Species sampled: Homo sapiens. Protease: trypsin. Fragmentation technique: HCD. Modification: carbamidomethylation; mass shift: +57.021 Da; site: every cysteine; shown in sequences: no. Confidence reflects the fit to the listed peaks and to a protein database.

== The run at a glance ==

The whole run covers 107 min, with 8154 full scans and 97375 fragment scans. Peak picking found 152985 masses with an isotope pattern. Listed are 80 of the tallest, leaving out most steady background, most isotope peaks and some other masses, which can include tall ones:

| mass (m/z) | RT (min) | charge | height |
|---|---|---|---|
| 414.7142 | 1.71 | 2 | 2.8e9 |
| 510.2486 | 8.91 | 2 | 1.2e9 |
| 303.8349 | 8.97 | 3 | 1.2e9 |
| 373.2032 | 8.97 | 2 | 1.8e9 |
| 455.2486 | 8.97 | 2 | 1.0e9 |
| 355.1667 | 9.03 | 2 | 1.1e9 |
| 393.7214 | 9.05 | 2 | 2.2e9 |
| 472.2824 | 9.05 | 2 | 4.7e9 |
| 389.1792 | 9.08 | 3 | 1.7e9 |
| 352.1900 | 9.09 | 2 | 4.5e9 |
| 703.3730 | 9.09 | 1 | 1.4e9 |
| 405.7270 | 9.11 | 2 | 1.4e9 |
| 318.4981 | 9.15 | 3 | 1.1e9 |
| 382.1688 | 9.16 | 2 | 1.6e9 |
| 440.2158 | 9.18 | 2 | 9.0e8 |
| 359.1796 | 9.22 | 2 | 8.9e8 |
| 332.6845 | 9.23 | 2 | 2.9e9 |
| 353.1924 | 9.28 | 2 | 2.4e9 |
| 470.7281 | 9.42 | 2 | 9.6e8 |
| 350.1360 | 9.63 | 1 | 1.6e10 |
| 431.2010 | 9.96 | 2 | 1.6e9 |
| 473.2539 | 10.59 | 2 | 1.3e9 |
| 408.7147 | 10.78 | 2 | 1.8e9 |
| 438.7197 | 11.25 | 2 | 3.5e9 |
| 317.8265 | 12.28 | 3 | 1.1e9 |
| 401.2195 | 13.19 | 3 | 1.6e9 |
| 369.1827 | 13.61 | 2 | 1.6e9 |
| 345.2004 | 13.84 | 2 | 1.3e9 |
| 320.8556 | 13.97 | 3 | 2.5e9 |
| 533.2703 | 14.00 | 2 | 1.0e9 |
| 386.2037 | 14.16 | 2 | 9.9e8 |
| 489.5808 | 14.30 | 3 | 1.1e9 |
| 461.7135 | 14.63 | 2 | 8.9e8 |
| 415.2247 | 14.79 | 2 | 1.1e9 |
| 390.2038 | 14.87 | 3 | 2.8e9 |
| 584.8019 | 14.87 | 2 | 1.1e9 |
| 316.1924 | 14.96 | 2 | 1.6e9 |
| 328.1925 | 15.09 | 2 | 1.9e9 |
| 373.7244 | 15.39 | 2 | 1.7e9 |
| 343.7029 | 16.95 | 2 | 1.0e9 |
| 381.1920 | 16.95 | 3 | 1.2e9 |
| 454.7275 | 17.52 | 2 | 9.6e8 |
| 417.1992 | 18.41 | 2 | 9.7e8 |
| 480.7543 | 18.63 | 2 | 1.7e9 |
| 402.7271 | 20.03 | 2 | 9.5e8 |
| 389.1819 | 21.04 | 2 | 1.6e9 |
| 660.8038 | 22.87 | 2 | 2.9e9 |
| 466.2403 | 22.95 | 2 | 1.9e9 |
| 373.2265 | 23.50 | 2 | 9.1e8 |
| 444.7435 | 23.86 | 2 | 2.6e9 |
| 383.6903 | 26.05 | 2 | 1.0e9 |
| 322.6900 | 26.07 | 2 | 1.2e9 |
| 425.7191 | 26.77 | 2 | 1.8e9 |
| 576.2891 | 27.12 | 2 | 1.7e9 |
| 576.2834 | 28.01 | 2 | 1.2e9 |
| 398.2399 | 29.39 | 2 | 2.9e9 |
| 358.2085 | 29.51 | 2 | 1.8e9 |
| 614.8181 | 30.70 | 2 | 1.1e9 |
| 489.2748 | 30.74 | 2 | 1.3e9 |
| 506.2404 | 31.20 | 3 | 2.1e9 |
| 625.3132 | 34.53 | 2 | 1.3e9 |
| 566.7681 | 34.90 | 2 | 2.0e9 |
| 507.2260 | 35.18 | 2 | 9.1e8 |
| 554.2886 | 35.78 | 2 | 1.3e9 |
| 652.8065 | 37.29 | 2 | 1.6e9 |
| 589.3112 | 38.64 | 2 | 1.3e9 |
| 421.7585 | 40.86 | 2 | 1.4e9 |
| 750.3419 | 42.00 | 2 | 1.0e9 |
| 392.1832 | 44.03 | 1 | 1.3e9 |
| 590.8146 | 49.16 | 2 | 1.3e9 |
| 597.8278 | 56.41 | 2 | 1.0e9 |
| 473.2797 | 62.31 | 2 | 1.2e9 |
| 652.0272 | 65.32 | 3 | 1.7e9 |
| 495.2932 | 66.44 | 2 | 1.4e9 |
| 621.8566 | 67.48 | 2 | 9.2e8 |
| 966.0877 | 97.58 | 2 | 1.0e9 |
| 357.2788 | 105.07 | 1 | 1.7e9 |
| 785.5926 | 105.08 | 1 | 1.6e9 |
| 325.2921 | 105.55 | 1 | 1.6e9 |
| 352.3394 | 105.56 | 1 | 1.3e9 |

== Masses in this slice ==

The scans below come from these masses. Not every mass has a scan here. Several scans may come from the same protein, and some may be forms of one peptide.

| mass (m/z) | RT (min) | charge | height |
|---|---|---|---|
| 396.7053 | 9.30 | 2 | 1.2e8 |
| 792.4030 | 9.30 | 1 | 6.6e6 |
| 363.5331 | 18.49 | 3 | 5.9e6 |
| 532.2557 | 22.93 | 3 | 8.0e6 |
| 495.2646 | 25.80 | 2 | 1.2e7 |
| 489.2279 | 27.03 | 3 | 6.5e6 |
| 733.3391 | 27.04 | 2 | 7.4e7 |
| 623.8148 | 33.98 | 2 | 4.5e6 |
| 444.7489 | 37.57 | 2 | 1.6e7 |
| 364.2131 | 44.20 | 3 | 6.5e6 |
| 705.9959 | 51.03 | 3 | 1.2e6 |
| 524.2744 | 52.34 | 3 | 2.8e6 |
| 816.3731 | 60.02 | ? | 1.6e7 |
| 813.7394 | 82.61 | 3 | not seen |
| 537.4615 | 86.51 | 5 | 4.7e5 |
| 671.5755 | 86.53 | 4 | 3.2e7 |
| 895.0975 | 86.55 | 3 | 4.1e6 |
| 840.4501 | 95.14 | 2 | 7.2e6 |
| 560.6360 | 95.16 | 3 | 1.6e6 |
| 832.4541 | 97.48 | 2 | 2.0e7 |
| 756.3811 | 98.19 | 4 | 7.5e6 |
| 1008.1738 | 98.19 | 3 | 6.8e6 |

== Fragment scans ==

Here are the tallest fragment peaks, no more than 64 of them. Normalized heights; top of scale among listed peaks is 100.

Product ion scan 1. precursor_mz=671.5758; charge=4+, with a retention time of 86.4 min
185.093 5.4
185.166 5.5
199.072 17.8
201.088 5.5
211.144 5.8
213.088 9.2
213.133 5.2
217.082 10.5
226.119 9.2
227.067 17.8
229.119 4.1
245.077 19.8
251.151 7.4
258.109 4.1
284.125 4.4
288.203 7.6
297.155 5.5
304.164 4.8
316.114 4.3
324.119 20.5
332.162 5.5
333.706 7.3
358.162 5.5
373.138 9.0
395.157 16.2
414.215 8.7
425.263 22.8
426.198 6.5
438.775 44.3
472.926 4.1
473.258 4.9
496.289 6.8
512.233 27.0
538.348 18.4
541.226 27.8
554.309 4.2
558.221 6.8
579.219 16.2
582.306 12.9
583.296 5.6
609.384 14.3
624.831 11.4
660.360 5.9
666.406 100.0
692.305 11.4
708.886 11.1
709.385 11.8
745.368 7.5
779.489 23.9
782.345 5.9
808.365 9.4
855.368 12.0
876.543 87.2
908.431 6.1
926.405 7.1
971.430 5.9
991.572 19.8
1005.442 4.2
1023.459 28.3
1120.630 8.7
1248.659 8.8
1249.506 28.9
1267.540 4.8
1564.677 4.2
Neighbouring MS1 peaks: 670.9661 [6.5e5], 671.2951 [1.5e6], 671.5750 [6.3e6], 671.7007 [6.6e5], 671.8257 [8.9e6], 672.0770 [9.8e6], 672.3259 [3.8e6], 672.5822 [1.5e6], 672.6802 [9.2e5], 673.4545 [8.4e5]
Peptide: EDPAYLHYYDPAGAEDPLGAIHLR
Confidence: confident, 99%
From: Pleckstrin (PLEK, P08567)
Ion assignments: internal-DP-CO (185.093), internal-AE (201.088), internal-PL (211.144), internal-DP (213.088), y3^2 (213.133), a2 (217.082), internal-PAG (226.119), b2-H2O (227.067), b2 (245.077), internal-LH (251.151), internal-GAE (258.109), internal-DPA (284.125), y2 (288.203), internal-PAGA (297.155), internal-AED (316.114), b3-H2O (324.119), internal-PAY (332.162), y6^2 (333.706), internal-GAED (373.138), b4-H2O (395.157), internal-YLH (414.215), y3 (425.263), internal-PAGAE (426.198), y8^2 (438.775), y14^3 (472.926), y14^3 isotope (473.258), y9^2 (496.289), y4 (538.348), internal-PAGAED (541.226), b5-H2O (558.221), internal-HYYD (579.219), internal-PAYLH (582.306), y5 (609.384), y13^2 (660.360), y6 (666.406), y14^2 (708.886), y14^2 isotope (709.385), internal-PAYLHY (745.368), y7 (779.489), b14^2 (782.345), b7-H2O (808.365), y8 (876.543), b8-H2O (971.430), y9 (991.572), b10 (1267.540)

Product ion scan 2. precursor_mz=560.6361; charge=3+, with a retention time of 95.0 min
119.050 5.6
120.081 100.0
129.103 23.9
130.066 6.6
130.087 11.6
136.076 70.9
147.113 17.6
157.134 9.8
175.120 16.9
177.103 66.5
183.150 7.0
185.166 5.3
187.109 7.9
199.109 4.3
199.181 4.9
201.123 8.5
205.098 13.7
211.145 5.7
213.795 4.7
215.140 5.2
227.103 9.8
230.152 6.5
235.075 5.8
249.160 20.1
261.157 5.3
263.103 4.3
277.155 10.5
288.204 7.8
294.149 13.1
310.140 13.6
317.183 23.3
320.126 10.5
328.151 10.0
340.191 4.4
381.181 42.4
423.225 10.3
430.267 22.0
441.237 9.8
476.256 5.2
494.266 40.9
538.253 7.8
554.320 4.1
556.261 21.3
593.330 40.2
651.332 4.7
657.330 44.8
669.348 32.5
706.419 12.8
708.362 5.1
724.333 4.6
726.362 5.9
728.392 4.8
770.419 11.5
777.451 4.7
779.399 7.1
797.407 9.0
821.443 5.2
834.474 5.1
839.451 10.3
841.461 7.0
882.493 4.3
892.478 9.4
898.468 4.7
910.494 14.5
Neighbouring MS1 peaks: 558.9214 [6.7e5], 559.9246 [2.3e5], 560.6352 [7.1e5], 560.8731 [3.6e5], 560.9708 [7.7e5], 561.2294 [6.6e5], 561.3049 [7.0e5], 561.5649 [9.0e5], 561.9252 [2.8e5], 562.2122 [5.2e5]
Peptide: LPETIDLGALYLSM[Oxidation]K
Confidence: confident, 99%
From: Pleckstrin (PLEK, P08567)
Ion assignments: y1-H2O (129.103), y1-NH3 (130.087), imm. Y (136.076), y1 (147.113), a2 (183.150), internal-PE-CO (199.109), internal-LS (201.123), b2 (211.145), internal-TI (215.140), internal-PE (227.103), y2-CH4SO (230.152), internal-SM[Oxidation] (235.075), internal-LY-CO (249.160), internal-LY (277.155), y2 (294.149), internal-PET-H2O (310.140), y3-CH4SO (317.183), internal-PET (328.151), b3 (340.191), y3 (381.181), b4-H2O (423.225), y4-CH4SO (430.267), b4 (441.237), y4-H2O (476.256), y4 (494.266), b5 (554.320), internal-PETID (556.261), y5-CH4SO (593.330), b6-H2O (651.332), y5 (657.330), b6 (669.348), y6-CH4SO (706.419), y6 (770.419), y7-CH4SO (777.451), b8-H2O (821.443), y8-CH4SO (834.474), b8 (839.451), a9 (882.493), b9-H2O (892.478), y8 (898.468), b9 (910.494)

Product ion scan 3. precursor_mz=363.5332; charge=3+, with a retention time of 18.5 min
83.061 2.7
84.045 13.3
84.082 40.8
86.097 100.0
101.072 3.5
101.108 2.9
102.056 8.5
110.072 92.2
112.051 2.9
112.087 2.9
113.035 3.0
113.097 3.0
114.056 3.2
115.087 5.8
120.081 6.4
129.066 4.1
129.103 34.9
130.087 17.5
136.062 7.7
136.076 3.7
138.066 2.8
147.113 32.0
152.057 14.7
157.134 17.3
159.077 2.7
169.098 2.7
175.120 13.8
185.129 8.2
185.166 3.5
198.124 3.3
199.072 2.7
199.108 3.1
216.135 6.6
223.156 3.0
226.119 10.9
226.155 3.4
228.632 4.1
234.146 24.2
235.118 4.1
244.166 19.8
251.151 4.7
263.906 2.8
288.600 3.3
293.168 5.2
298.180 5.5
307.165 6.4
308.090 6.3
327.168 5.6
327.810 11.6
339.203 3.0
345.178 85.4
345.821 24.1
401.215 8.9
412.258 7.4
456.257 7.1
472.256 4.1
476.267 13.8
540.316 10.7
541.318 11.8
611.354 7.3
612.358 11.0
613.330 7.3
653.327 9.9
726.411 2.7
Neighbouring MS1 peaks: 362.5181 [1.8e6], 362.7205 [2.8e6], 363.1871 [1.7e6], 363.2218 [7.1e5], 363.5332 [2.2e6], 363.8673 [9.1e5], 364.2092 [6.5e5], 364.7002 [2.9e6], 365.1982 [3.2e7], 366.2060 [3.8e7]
Peptide: HPQLHIESK
Confidence: confident, 99%
From: Casein kinase I isoform delta (CSNK1D, P48730) (or a close relative)
Ion assignments: imm. E-H2O (84.045), imm. K-NH3 (84.082), imm. L/I (86.097), imm. Q (101.072), imm. K (101.108), imm. E (102.056), imm. H (110.072), y1-H2O (129.103), y1-NH3 (130.087), y1 (147.113), internal-PQ-CO (198.124), y2-H2O (216.135), internal-LH-CO (223.156), internal-PQ (226.119), y2 (234.146), b2 (235.118), internal-LH (251.151), b5^2 (307.165), internal-PQL (339.203), y3-H2O (345.178), b4 (476.267), b5 (613.330), b6 (726.411)

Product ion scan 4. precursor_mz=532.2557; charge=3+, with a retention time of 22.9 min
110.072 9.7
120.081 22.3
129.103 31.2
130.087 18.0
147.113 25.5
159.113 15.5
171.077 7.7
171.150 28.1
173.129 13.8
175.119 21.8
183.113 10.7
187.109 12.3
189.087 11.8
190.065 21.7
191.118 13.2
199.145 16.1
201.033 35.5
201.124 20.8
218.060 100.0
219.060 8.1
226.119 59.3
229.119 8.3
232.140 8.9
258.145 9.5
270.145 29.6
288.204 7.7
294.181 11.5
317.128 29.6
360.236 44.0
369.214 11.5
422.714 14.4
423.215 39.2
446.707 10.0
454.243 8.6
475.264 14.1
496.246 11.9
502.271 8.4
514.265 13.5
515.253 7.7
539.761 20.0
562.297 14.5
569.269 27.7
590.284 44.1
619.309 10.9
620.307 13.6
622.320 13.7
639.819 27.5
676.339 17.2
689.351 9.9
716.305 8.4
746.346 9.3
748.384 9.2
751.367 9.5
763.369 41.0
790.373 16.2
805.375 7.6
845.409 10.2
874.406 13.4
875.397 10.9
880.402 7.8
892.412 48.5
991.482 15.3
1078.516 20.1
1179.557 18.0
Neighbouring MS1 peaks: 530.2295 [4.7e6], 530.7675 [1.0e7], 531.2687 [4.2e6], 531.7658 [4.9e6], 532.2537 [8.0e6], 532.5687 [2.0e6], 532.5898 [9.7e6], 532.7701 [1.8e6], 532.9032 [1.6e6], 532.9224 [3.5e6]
Peptide: GCVVTSVESNSN[Deamidated]GRK
Confidence: confident, 99%
From: Pleckstrin (PLEK, P08567)
Ion assignments: y1-H2O (129.103), y1-NH3 (130.087), y1 (147.113), internal-SV-CO (159.113), internal-TS-H2O (171.077), internal-VV-CO (171.150), internal-VT-CO (173.129), internal-VT-H2O (183.113), internal-SV (187.109), internal-TS (189.087), a2 (190.065), internal-VV (199.145), internal-VT (201.124), b2 (218.060), internal-VE (229.119), b3 (317.128), y3 (360.236), y8^2 (446.707), y4 (475.264), y9^2 (496.246), y10^2 (539.761), y5 (562.297), y11^2 (590.284), y12^2 (639.819), y6 (676.339), y13^2 (689.351), y7-NH3 (746.346), y7 (763.369), y8-H2O (874.406), y8 (892.412), y9 (991.482), y10 (1078.516), y11 (1179.557)

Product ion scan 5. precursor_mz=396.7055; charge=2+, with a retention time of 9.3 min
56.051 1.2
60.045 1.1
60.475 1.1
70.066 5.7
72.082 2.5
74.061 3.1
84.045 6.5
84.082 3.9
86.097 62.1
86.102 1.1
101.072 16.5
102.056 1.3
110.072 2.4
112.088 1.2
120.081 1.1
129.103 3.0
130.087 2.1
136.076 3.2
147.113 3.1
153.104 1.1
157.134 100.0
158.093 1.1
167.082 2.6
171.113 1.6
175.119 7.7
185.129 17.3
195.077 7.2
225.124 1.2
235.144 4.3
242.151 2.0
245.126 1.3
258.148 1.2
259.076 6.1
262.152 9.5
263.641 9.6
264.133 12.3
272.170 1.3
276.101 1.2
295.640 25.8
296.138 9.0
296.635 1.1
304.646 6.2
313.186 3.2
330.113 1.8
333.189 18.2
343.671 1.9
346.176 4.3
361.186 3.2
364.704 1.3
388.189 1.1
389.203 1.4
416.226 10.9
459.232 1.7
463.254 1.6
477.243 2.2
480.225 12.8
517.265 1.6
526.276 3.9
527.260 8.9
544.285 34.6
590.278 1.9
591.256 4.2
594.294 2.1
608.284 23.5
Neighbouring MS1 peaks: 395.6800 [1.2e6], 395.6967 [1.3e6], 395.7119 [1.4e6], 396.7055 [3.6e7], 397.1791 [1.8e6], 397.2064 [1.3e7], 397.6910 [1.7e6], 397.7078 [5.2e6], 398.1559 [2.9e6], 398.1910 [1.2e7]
Peptide: AIQM[Oxidation]ASR
Confidence: confident, 99%
From: Pleckstrin (PLEK, P08567)
Ion assignments: imm. S (60.045), imm. Q-NH3 (84.045), imm. L/I (86.097), imm. Q (101.072), imm. R-NH3 (112.088), a2 (157.134), y1-NH3 (158.093), y1 (175.119), b2 (185.129), internal-IQ (242.151), y2-NH3 (245.126), y2 (262.152), internal-QM[Oxidation] (276.101), y5-H2O^2 (295.640), y5^2 (304.646), b3 (313.186), y3 (333.189), y6^2 (361.186), precursor-CH4SO^2 (364.704), precursor-NH3^2 (388.189), y4-CH4SO (416.226), y4 (480.225), y5-CH4SO (544.285), y5-H2O (590.278), y5-NH3 (591.256), y5 (608.284)

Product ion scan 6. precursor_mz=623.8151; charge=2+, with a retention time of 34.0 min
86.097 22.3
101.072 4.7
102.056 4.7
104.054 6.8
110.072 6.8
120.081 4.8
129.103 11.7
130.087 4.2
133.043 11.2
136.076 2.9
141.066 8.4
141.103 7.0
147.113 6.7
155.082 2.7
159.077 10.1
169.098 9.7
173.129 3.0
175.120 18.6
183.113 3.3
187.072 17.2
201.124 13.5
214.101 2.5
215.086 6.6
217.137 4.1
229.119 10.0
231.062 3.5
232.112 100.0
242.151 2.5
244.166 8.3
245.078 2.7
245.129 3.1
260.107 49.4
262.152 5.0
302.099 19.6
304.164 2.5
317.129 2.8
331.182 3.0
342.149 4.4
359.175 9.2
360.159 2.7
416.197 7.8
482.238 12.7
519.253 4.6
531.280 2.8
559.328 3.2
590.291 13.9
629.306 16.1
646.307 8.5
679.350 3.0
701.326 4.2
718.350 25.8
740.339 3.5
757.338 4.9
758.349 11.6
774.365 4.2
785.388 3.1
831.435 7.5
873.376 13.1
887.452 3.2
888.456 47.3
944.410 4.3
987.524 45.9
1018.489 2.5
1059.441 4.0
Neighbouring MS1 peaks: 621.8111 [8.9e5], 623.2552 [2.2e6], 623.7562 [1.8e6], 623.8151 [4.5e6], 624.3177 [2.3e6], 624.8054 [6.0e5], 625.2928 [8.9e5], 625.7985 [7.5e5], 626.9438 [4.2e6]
Peptide: unknown
Seems to contain ions of: ADDADEFGYSR (2+, m/z 623.26): y1 (175.120), b2 (187.072), y2 (262.152), b3 (302.099), y4 (482.238), y5 (629.306), y6 (758.349), y7 (873.376), y8 (944.410), y9 (1059.441)

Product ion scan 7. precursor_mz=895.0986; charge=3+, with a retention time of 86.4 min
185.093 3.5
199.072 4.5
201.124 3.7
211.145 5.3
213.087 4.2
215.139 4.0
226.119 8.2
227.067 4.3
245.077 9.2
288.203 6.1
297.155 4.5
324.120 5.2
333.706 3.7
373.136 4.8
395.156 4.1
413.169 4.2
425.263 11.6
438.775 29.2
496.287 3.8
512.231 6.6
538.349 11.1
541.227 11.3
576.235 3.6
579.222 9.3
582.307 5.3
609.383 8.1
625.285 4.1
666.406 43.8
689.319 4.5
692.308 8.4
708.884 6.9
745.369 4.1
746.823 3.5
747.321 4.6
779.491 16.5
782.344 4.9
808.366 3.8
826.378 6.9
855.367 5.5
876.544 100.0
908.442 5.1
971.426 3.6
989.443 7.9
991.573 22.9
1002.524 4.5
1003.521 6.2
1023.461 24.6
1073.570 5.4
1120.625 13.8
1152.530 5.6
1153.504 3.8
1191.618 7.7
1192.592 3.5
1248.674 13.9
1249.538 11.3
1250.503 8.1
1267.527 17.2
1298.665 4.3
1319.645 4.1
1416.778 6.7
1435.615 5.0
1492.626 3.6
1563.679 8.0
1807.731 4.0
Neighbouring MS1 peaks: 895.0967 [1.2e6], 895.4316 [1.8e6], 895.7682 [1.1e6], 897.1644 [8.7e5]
Same neutral mass as scan 1, in a different charge state and at about the same time. Shared peaks include that scan's y6, y6^2, y7, y8, y8^2, y9, y9^2 and y14^2.
Peptide: EDPAYLHYYDPAGAEDPLGAIHLR
Confidence: confident, 99%
From: Pleckstrin (PLEK, P08567)
Ion assignments: internal-DP-CO (185.093), internal-PL (211.145), internal-DP (213.087), internal-PAG (226.119), b2-H2O (227.067), b2 (245.077), y2 (288.203), internal-PAGA (297.155), b3-H2O (324.120), y6^2 (333.706), internal-GAED (373.136), b4-H2O (395.156), b4 (413.169), y3 (425.263), y8^2 (438.775), y9^2 (496.287), y4 (538.349), internal-PAGAED (541.227), b5 (576.235), internal-HYYD (579.222), internal-PAYLH (582.307), y5 (609.383), y6 (666.406), b6 (689.319), y14^2 (708.884), internal-PAYLHY (745.369), b13^2 (746.823), b13^2 isotope (747.321), y7 (779.491), b14^2 (782.344), b7-H2O (808.366), b7 (826.378), y8 (876.544), b8-H2O (971.426), b8 (989.443), y9 (991.573), y10 (1120.625), y12 (1248.674), b10 (1267.527), y14 (1416.778), b12 (1435.615), b13 (1492.626), b14 (1563.679), b16 (1807.731)

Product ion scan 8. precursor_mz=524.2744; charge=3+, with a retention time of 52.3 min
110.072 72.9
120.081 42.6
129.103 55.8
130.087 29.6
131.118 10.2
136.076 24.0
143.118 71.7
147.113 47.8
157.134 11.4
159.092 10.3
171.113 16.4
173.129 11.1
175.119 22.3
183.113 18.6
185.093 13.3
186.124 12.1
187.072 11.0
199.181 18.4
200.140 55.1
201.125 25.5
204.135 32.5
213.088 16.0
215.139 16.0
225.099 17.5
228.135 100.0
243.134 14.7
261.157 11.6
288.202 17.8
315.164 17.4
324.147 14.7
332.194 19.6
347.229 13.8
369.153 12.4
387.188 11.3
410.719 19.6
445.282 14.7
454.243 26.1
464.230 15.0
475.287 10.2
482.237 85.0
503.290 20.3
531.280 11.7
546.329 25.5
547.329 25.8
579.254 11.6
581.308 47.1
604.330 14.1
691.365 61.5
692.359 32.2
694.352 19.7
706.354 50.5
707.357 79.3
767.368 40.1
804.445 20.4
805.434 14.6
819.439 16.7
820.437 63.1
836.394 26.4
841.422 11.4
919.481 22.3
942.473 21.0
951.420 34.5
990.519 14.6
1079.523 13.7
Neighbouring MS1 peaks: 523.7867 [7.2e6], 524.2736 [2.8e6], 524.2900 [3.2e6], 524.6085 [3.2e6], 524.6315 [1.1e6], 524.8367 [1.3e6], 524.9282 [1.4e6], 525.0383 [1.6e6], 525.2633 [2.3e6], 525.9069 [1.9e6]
Peptide: HSSGIVADLSEQSLK
Confidence: confident, 99%
From: Protein phosphatase 1 regulatory subunit 7 (PPP1R7, Q15435)
Ion assignments: imm. H (110.072), y1-H2O (129.103), y1-NH3 (130.087), y1 (147.113), b2 (225.099), y3 (347.229), b4 (369.153), internal-ADLS (387.188), a5 (454.243), b5-H2O (464.230), y4 (475.287), b5 (482.237), b6 (581.308), y5 (604.330), y6 (691.365), b8 (767.368), y7 (804.445), y8 (919.481), y9 (990.519)
Further peaks fit a co-eluting peptide: GGLLCTLQGK (2+, m/z 523.79): y2 (204.135), b3 (228.135), y3 (332.194), y5 (546.329), y6 (706.354), y7 (819.439)

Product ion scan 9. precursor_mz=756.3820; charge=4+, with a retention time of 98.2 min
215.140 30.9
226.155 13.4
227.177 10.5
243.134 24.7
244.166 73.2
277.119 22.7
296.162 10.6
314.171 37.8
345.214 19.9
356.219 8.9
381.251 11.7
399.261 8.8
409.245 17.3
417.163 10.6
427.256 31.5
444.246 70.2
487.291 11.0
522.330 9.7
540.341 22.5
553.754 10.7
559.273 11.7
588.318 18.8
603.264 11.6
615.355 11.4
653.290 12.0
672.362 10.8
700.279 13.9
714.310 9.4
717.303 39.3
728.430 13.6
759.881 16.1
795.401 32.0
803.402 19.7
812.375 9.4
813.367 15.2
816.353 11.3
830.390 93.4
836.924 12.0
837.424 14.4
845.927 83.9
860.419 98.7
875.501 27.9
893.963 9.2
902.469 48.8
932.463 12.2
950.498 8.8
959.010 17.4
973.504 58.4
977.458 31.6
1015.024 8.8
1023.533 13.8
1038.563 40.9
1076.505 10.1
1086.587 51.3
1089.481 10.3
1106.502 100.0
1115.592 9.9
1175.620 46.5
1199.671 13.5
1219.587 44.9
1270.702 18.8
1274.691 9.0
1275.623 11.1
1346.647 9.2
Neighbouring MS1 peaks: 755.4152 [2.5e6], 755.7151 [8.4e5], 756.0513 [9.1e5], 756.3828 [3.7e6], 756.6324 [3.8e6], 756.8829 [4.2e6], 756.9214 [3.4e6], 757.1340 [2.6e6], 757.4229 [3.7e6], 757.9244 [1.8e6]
Peptide: KSEEENLFEIITADEVHYFLQAATPK
Confidence: confident, 99%
From: Pleckstrin (PLEK, P08567)
Ion assignments: internal-IT (215.140), y2-H2O (226.155), internal-II (227.177), y2 (244.166), internal-FE (277.119), y3 (345.214), internal-EII (356.219), internal-IITA (399.261), internal-TADE (417.163), y5 (487.291), b9^2 (553.754), y10^2 (588.318), b5 (603.264), b6-NH3 (700.279), b6 (717.303), y7 (728.430), y13^2 (759.881), y14^2 (795.401), b20^3 (803.402), b7-H2O (812.375), b7-NH3 (813.367), b7 (830.390), y15-H2O^2 (836.924), y15-H2O^2 isotope (837.424), y15^2 (845.927), y8 (875.501), y16-NH3^2 (893.963), y16^2 (902.469), y17-NH3^2 (950.498), y17^2 (959.010), b8 (977.458), y18-NH3^2 (1015.024), y18^2 (1023.533), y9 (1038.563), b9-NH3 (1089.481), b9 (1106.502), y10 (1175.620), b10 (1219.587), y11 (1274.691)
Further peaks fit a co-eluting peptide: ELAILLGMLDPAEK (2+, m/z 756.92): b2 (243.134), b3 (314.171), b4 (427.256), y4 (444.246), b5 (540.341), y5 (559.273), y6 (672.362), y8 (860.419), y9 (973.504), y10 (1086.587), y11 (1199.671), y12 (1270.702)

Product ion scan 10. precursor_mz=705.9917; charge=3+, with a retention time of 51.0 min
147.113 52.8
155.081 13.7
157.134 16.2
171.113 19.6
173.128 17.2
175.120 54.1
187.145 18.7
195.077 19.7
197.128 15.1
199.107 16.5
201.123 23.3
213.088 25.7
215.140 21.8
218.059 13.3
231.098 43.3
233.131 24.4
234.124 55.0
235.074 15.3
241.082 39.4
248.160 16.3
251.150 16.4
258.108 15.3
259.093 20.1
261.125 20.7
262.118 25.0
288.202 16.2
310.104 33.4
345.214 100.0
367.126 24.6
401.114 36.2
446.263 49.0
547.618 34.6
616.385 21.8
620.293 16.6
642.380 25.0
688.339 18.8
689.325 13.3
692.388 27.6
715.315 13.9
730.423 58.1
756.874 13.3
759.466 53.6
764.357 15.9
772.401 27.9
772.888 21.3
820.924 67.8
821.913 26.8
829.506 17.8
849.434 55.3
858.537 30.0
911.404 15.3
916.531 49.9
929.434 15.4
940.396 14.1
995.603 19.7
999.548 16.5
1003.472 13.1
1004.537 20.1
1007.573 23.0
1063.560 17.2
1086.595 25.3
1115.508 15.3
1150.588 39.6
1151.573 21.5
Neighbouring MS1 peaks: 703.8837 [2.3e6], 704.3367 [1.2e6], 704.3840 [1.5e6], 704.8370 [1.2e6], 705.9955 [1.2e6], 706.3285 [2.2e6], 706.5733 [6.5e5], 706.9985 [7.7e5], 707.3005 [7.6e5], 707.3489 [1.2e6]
Peptide: EECGPCTDTAHVSLITPTK
Confidence: confident, 99%
From: AN1-type zinc finger protein 3 (ZFAND3, Q9H8U3)
Ion assignments: y1 (147.113), a2 (231.098), b2-H2O (241.082), y2 (248.160), b2 (259.093), y3 (345.214), b3-H2O (401.114), y4 (446.263), y13^2 (692.388), y7 (759.466), y14^2 (772.401), y15^2 (820.924), y16^2 (849.434), y8 (858.537), y17^2 (929.434), y9 (995.603)

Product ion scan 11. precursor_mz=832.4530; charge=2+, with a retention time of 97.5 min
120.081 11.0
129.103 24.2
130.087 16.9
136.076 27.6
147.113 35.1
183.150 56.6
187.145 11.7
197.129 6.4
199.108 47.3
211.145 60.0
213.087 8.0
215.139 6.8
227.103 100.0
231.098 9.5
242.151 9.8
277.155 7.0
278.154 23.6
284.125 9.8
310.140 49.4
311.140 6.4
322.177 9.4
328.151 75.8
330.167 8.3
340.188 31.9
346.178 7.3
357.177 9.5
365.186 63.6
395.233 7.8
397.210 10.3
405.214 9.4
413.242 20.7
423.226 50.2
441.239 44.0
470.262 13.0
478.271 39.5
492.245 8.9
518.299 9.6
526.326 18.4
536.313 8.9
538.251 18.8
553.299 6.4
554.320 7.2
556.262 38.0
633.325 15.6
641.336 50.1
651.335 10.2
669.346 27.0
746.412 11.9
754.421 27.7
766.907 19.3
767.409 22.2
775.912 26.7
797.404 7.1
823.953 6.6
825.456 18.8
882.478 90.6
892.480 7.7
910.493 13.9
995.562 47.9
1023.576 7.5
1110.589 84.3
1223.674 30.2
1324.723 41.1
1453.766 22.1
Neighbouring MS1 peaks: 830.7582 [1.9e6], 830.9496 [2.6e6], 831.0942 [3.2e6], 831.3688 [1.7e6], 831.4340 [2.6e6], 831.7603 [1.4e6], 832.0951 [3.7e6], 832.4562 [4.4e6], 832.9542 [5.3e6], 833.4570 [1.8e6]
Compared with scan 2, the neutral mass is about 16.00 Da lighter. The peaks in common include that scan's b2, b3, b4, b5, b6, b9 and y1. Shifted by that mass: that scan's y2 to 278.154, y3 to 365.186, y4 to 478.271, y5 to 641.336, y6 to 754.421.
Peptide: LPETIDLGALYLSMK
Confidence: confident, 99%
From: Pleckstrin (PLEK, P08567)
Ion assignments: y1-H2O (129.103), y1-NH3 (130.087), imm. Y (136.076), y1 (147.113), a2 (183.150), internal-TI-CO (187.145), internal-TI-H2O (197.129), internal-PE-CO (199.108), b2 (211.145), internal-ET-H2O (213.087), internal-TI (215.139), internal-PE (227.103), internal-ET (231.098), internal-LGA (242.151), internal-LY (277.155), y2 (278.154), internal-PET-H2O (310.140), b3-H2O (322.177), internal-PET (328.151), internal-TID (330.167), b3 (340.188), internal-DLGA (357.177), y3 (365.186), internal-GALY (405.214), a4 (413.242), b4-H2O (423.226), b4 (441.239), y4 (478.271), a5 (526.326), b5-H2O (536.313), b5 (554.320), internal-PETID (556.262), y5 (641.336), b6-H2O (651.335), b6 (669.346), y6 (754.421), y14-H2O^2 (766.907), y14-H2O^2 isotope (767.409), y14^2 (775.912), y7 (825.456), y8 (882.478), b9-H2O (892.480), b9 (910.493), y9 (995.562), b10 (1023.576), y10 (1110.589), y11 (1223.674), y12 (1324.723), y13 (1453.766)

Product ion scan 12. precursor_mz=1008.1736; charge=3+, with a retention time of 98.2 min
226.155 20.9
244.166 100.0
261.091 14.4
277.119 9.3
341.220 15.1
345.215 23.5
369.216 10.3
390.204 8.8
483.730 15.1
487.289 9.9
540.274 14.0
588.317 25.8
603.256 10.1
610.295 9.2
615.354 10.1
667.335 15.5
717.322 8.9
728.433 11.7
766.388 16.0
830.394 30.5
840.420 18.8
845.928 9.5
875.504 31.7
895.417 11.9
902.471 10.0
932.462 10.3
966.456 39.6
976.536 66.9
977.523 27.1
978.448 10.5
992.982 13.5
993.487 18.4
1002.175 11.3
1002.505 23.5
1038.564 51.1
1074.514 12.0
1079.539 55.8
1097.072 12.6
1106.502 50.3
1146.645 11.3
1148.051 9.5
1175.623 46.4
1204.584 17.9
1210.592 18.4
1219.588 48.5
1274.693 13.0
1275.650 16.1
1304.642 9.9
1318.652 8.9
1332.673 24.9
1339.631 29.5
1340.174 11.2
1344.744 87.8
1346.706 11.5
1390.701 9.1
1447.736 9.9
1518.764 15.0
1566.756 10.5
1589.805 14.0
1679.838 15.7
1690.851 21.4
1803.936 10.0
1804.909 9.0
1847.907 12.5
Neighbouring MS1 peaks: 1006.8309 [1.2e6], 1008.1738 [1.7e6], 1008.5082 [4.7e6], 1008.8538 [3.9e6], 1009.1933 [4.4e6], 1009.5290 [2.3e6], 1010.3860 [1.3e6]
Same neutral mass as scan 9, in a different charge state and at about the same time. The peaks in common include that scan's y7, y8, y9, y10, y10^2, y11, y15^2 and y16^2.
Peptide: KSEEENLFEIITADEVHYFLQAATPK
Confidence: confident, 99%
From: Pleckstrin (PLEK, P08567)
Ion assignments: y2-H2O (226.155), y2 (244.166), internal-FE (277.119), y3 (345.215), internal-LFE (390.204), y5 (487.289), y10^2 (588.317), b10^2 (610.295), y6 (615.354), y7 (728.433), b7 (830.394), y15^2 (845.928), y8 (875.504), y16^2 (902.471), b17^2 (992.982), b17^2 isotope (993.487), precursor-H2O^3 (1002.175), precursor-NH3^3 (1002.505), y9 (1038.564), b18^2 (1074.514), y19^2 (1097.072), b9 (1106.502), b19^2 (1148.051), y10 (1175.623), b20^2 (1204.584), b10 (1219.588), y11 (1274.693), b11 (1332.673), y13 (1518.764), y14 (1589.805), y15 (1690.851), y16 (1803.936), b16 (1847.907)

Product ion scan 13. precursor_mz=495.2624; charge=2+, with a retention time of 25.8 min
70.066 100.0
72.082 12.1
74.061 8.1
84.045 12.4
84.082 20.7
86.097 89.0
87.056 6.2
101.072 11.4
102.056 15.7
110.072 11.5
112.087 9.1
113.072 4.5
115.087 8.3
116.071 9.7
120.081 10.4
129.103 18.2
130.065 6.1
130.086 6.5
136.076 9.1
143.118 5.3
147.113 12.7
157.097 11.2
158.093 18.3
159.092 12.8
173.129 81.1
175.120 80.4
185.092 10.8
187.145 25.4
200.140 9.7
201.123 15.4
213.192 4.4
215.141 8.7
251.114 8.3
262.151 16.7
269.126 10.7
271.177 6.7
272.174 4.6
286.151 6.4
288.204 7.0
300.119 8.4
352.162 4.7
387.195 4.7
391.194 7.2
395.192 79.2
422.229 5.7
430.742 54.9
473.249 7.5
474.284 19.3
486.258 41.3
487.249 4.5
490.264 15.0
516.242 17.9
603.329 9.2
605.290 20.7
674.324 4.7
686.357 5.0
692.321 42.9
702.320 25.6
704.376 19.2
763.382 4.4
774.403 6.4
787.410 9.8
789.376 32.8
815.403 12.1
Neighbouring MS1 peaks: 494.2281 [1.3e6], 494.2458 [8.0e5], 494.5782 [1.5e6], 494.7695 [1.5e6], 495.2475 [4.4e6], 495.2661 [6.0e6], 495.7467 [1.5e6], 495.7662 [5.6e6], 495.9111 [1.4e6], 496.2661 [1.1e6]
Peptide: ERTEWIR
Confidence: confident, 99%
From: Pleckstrin (PLEK, P08567)
Ion assignments: imm. T (74.061), imm. E-H2O (84.045), imm. L/I (86.097), a1 (102.056), imm. R-NH3 (112.087), y1-NH3 (158.093), imm. W (159.092), y1 (175.120), b2-NH3 (269.126), y2-NH3 (271.177), b2 (286.151), y2 (288.204), b3 (387.195), y6-NH3^2 (422.229), y6^2 (430.742), y3 (474.284), precursor-H2O^2 (486.258), b4 (516.242), y4 (603.329), a5 (674.324), y5-H2O (686.357), b5 (702.320), y5 (704.376), a6 (787.410), b6 (815.403)
Further peaks fit a co-eluting peptide: SLPSDVESR (2+, m/z 495.25): b2 (201.123), y2 (262.151), y3 (391.194), y4 (490.264), y5 (605.290), y6 (692.321), y7 (789.376)

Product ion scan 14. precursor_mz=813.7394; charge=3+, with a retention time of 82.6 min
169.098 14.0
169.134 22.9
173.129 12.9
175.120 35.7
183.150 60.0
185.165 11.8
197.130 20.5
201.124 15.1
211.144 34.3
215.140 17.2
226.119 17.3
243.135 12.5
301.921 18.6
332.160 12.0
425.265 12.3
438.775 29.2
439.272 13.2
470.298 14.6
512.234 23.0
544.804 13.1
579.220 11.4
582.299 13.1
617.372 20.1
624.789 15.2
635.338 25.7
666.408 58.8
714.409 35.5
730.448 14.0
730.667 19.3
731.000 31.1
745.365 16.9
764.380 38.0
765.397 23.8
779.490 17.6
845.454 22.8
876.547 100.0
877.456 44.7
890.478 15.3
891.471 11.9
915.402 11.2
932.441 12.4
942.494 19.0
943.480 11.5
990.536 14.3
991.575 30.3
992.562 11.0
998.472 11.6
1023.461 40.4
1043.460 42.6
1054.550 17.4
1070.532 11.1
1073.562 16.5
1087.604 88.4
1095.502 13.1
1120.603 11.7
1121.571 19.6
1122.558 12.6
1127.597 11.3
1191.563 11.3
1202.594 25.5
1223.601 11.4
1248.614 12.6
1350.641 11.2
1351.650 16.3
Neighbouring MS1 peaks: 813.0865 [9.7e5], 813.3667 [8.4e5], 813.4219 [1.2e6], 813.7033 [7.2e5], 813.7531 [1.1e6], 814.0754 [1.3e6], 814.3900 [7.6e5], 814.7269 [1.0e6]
Compared with scan 7, this peptide measures about 244.08 Da lighter. Recurring here: that scan's y3, y6, y7, y8, y8^2, y9 and y10. Shifted by that mass: that scan's b5 to 332.160 (b3 here), b7 to 582.299 (b5 here), b8 to 745.365 (b6 here), b10 to 1023.461 (b8 here), b12 to 1191.563 (b10 here).
Peptide: PAYLHYYDPAGAEDPLGAIHLR
Confidence: confident, 99%
From: Pleckstrin (PLEK, P08567)
Ion assignments: b2 (169.098), y1 (175.120), internal-PAG (226.119), b3 (332.160), y3 (425.265), y8^2 (438.775), b8^2 (512.234), internal-HYYD (579.220), b5 (582.299), b11^2 (624.789), y6 (666.408), b6 (745.365), y7 (779.490), y8 (876.547), y9 (991.575), b8 (1023.461), y19^2 (1054.550), y10 (1120.603), b10 (1191.563)

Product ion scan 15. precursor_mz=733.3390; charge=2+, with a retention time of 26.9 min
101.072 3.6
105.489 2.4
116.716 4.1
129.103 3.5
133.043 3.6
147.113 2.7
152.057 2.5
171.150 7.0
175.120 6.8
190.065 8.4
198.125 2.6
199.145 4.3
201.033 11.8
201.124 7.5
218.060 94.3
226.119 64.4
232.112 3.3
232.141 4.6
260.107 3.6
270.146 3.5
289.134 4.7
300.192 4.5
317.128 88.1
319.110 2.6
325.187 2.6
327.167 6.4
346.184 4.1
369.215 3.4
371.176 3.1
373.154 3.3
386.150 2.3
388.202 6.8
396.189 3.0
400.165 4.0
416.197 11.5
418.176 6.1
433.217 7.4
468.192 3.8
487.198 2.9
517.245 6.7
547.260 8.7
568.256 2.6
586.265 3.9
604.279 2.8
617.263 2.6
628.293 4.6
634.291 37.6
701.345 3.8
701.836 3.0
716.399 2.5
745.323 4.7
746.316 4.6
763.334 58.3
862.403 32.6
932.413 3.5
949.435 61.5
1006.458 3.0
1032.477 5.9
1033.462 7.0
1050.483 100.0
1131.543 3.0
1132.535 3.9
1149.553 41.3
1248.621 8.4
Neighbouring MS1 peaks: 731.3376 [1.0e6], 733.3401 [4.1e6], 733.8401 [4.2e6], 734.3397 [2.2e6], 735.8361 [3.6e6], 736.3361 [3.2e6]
Compared with scan 4, this peptide measures about 129.08 Da lighter. Shared peaks include scan 4's b2 and b3. Moved by the same mass: scan 4's y4 to 346.184 (y3 here), y5 to 433.217 (y4 here), y6 to 547.260 (y5 here), y7 to 634.291 (y6 here), y8 to 763.334 (y7 here).
Peptide: GCVVTSVESNSNGR
Confidence: confident, 99%
From: Pleckstrin (PLEK, P08567)
Ion assignments: imm. C(cam) (133.043), internal-VV-CO (171.150), y1 (175.120), a2 (190.065), internal-VV (199.145), internal-VT (201.124), b2 (218.060), internal-CV-CO (232.112), y2 (232.141), internal-CV (260.107), a3 (289.134), internal-VVT (300.192), b3 (317.128), y3 (346.184), a4 (388.202), b4 (416.197), y4 (433.217), b5 (517.245), y5 (547.260), b6-H2O (586.265), b6 (604.279), y6-NH3 (617.263), y6 (634.291), y7-H2O (745.323), y7 (763.334), y8 (862.403), y9-NH3 (932.413), y9 (949.435), y10-H2O (1032.477), b10 (1033.462), y10 (1050.483), y11-H2O (1131.543), y11-NH3 (1132.535), y11 (1149.553), y12 (1248.621)

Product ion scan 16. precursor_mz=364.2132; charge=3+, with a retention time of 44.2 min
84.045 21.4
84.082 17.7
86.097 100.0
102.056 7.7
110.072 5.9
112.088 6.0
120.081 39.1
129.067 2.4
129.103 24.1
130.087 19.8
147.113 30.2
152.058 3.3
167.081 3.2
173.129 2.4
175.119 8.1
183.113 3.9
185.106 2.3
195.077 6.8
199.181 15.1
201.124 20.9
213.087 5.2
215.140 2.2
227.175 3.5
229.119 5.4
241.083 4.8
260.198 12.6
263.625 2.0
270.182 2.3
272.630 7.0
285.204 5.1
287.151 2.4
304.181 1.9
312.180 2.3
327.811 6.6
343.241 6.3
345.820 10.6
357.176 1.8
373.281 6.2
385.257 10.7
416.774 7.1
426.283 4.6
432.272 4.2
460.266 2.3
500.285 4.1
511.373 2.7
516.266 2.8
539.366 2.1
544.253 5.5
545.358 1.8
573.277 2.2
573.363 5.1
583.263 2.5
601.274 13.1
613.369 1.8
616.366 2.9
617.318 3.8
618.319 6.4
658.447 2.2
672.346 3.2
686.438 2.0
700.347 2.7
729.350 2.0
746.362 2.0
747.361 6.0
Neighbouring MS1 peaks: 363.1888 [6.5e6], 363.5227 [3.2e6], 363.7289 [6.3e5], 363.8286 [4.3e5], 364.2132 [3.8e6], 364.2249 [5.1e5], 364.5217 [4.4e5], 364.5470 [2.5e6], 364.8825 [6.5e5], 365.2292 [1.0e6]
Peptide: EEFRGVIIK
Confidence: confident, 99%
From: Pleckstrin (PLEK, P08567)
Ion assignments: imm. E-H2O (84.045), imm. K-NH3 (84.082), imm. L/I (86.097), a1 (102.056), imm. R-NH3 (112.088), imm. F (120.081), y1-H2O (129.103), y1-NH3 (130.087), y1 (147.113), internal-II-CO (199.181), internal-II (227.175), b2-H2O (241.083), y2 (260.198), internal-GVI (270.182), b4-H2O^2 (272.630), y6^2 (343.241), y3 (373.281), y7^2 (416.774), internal-RGVI (426.283), internal-FRGV (460.266), b4-H2O (544.253), b5-H2O (601.274), b6-H2O (700.347)

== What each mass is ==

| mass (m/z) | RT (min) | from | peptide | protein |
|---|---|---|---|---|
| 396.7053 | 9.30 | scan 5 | AIQM[Oxidation]ASR | PLEK |
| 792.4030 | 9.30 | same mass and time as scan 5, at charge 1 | AIQM[Oxidation]ASR | PLEK |
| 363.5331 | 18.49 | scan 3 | HPQLHIESK | CSNK1D (or a close relative) |
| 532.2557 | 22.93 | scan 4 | GCVVTSVESNSN[Deamidated]GRK | PLEK |
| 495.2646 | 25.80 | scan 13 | ERTEWIR | PLEK |
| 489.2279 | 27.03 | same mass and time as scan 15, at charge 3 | GCVVTSVESNSNGR | PLEK |
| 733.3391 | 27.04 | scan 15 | GCVVTSVESNSNGR | PLEK |
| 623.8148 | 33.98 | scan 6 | not assigned | - |
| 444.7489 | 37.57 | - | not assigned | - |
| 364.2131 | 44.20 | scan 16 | EEFRGVIIK | PLEK |
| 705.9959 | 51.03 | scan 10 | EECGPCTDTAHVSLITPTK | ZFAND3 |
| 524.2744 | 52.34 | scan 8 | HSSGIVADLSEQSLK | PPP1R7 |
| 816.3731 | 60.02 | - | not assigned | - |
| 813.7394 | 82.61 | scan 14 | PAYLHYYDPAGAEDPLGAIHLR | PLEK |
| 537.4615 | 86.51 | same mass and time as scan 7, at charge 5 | EDPAYLHYYDPAGAEDPLGAIHLR | PLEK |
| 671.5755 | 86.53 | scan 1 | EDPAYLHYYDPAGAEDPLGAIHLR | PLEK |
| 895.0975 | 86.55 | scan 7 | EDPAYLHYYDPAGAEDPLGAIHLR | PLEK |
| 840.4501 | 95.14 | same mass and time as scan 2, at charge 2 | LPETIDLGALYLSM[Oxidation]K | PLEK |
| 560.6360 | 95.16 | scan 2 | LPETIDLGALYLSM[Oxidation]K | PLEK |
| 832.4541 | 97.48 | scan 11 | LPETIDLGALYLSMK | PLEK |
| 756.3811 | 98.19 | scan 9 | KSEEENLFEIITADEVHYFLQAATPK | PLEK |
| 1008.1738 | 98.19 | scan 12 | KSEEENLFEIITADEVHYFLQAATPK | PLEK |

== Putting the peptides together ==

- Scans 1, 2, 4, 5, 7, 9, 11, 12, 13, 14, 15 and 16: 9 peptides of Pleckstrin (PLEK, P08567). These scans cover residues 120-134, 239-247 and 270-347 of its 350 residues.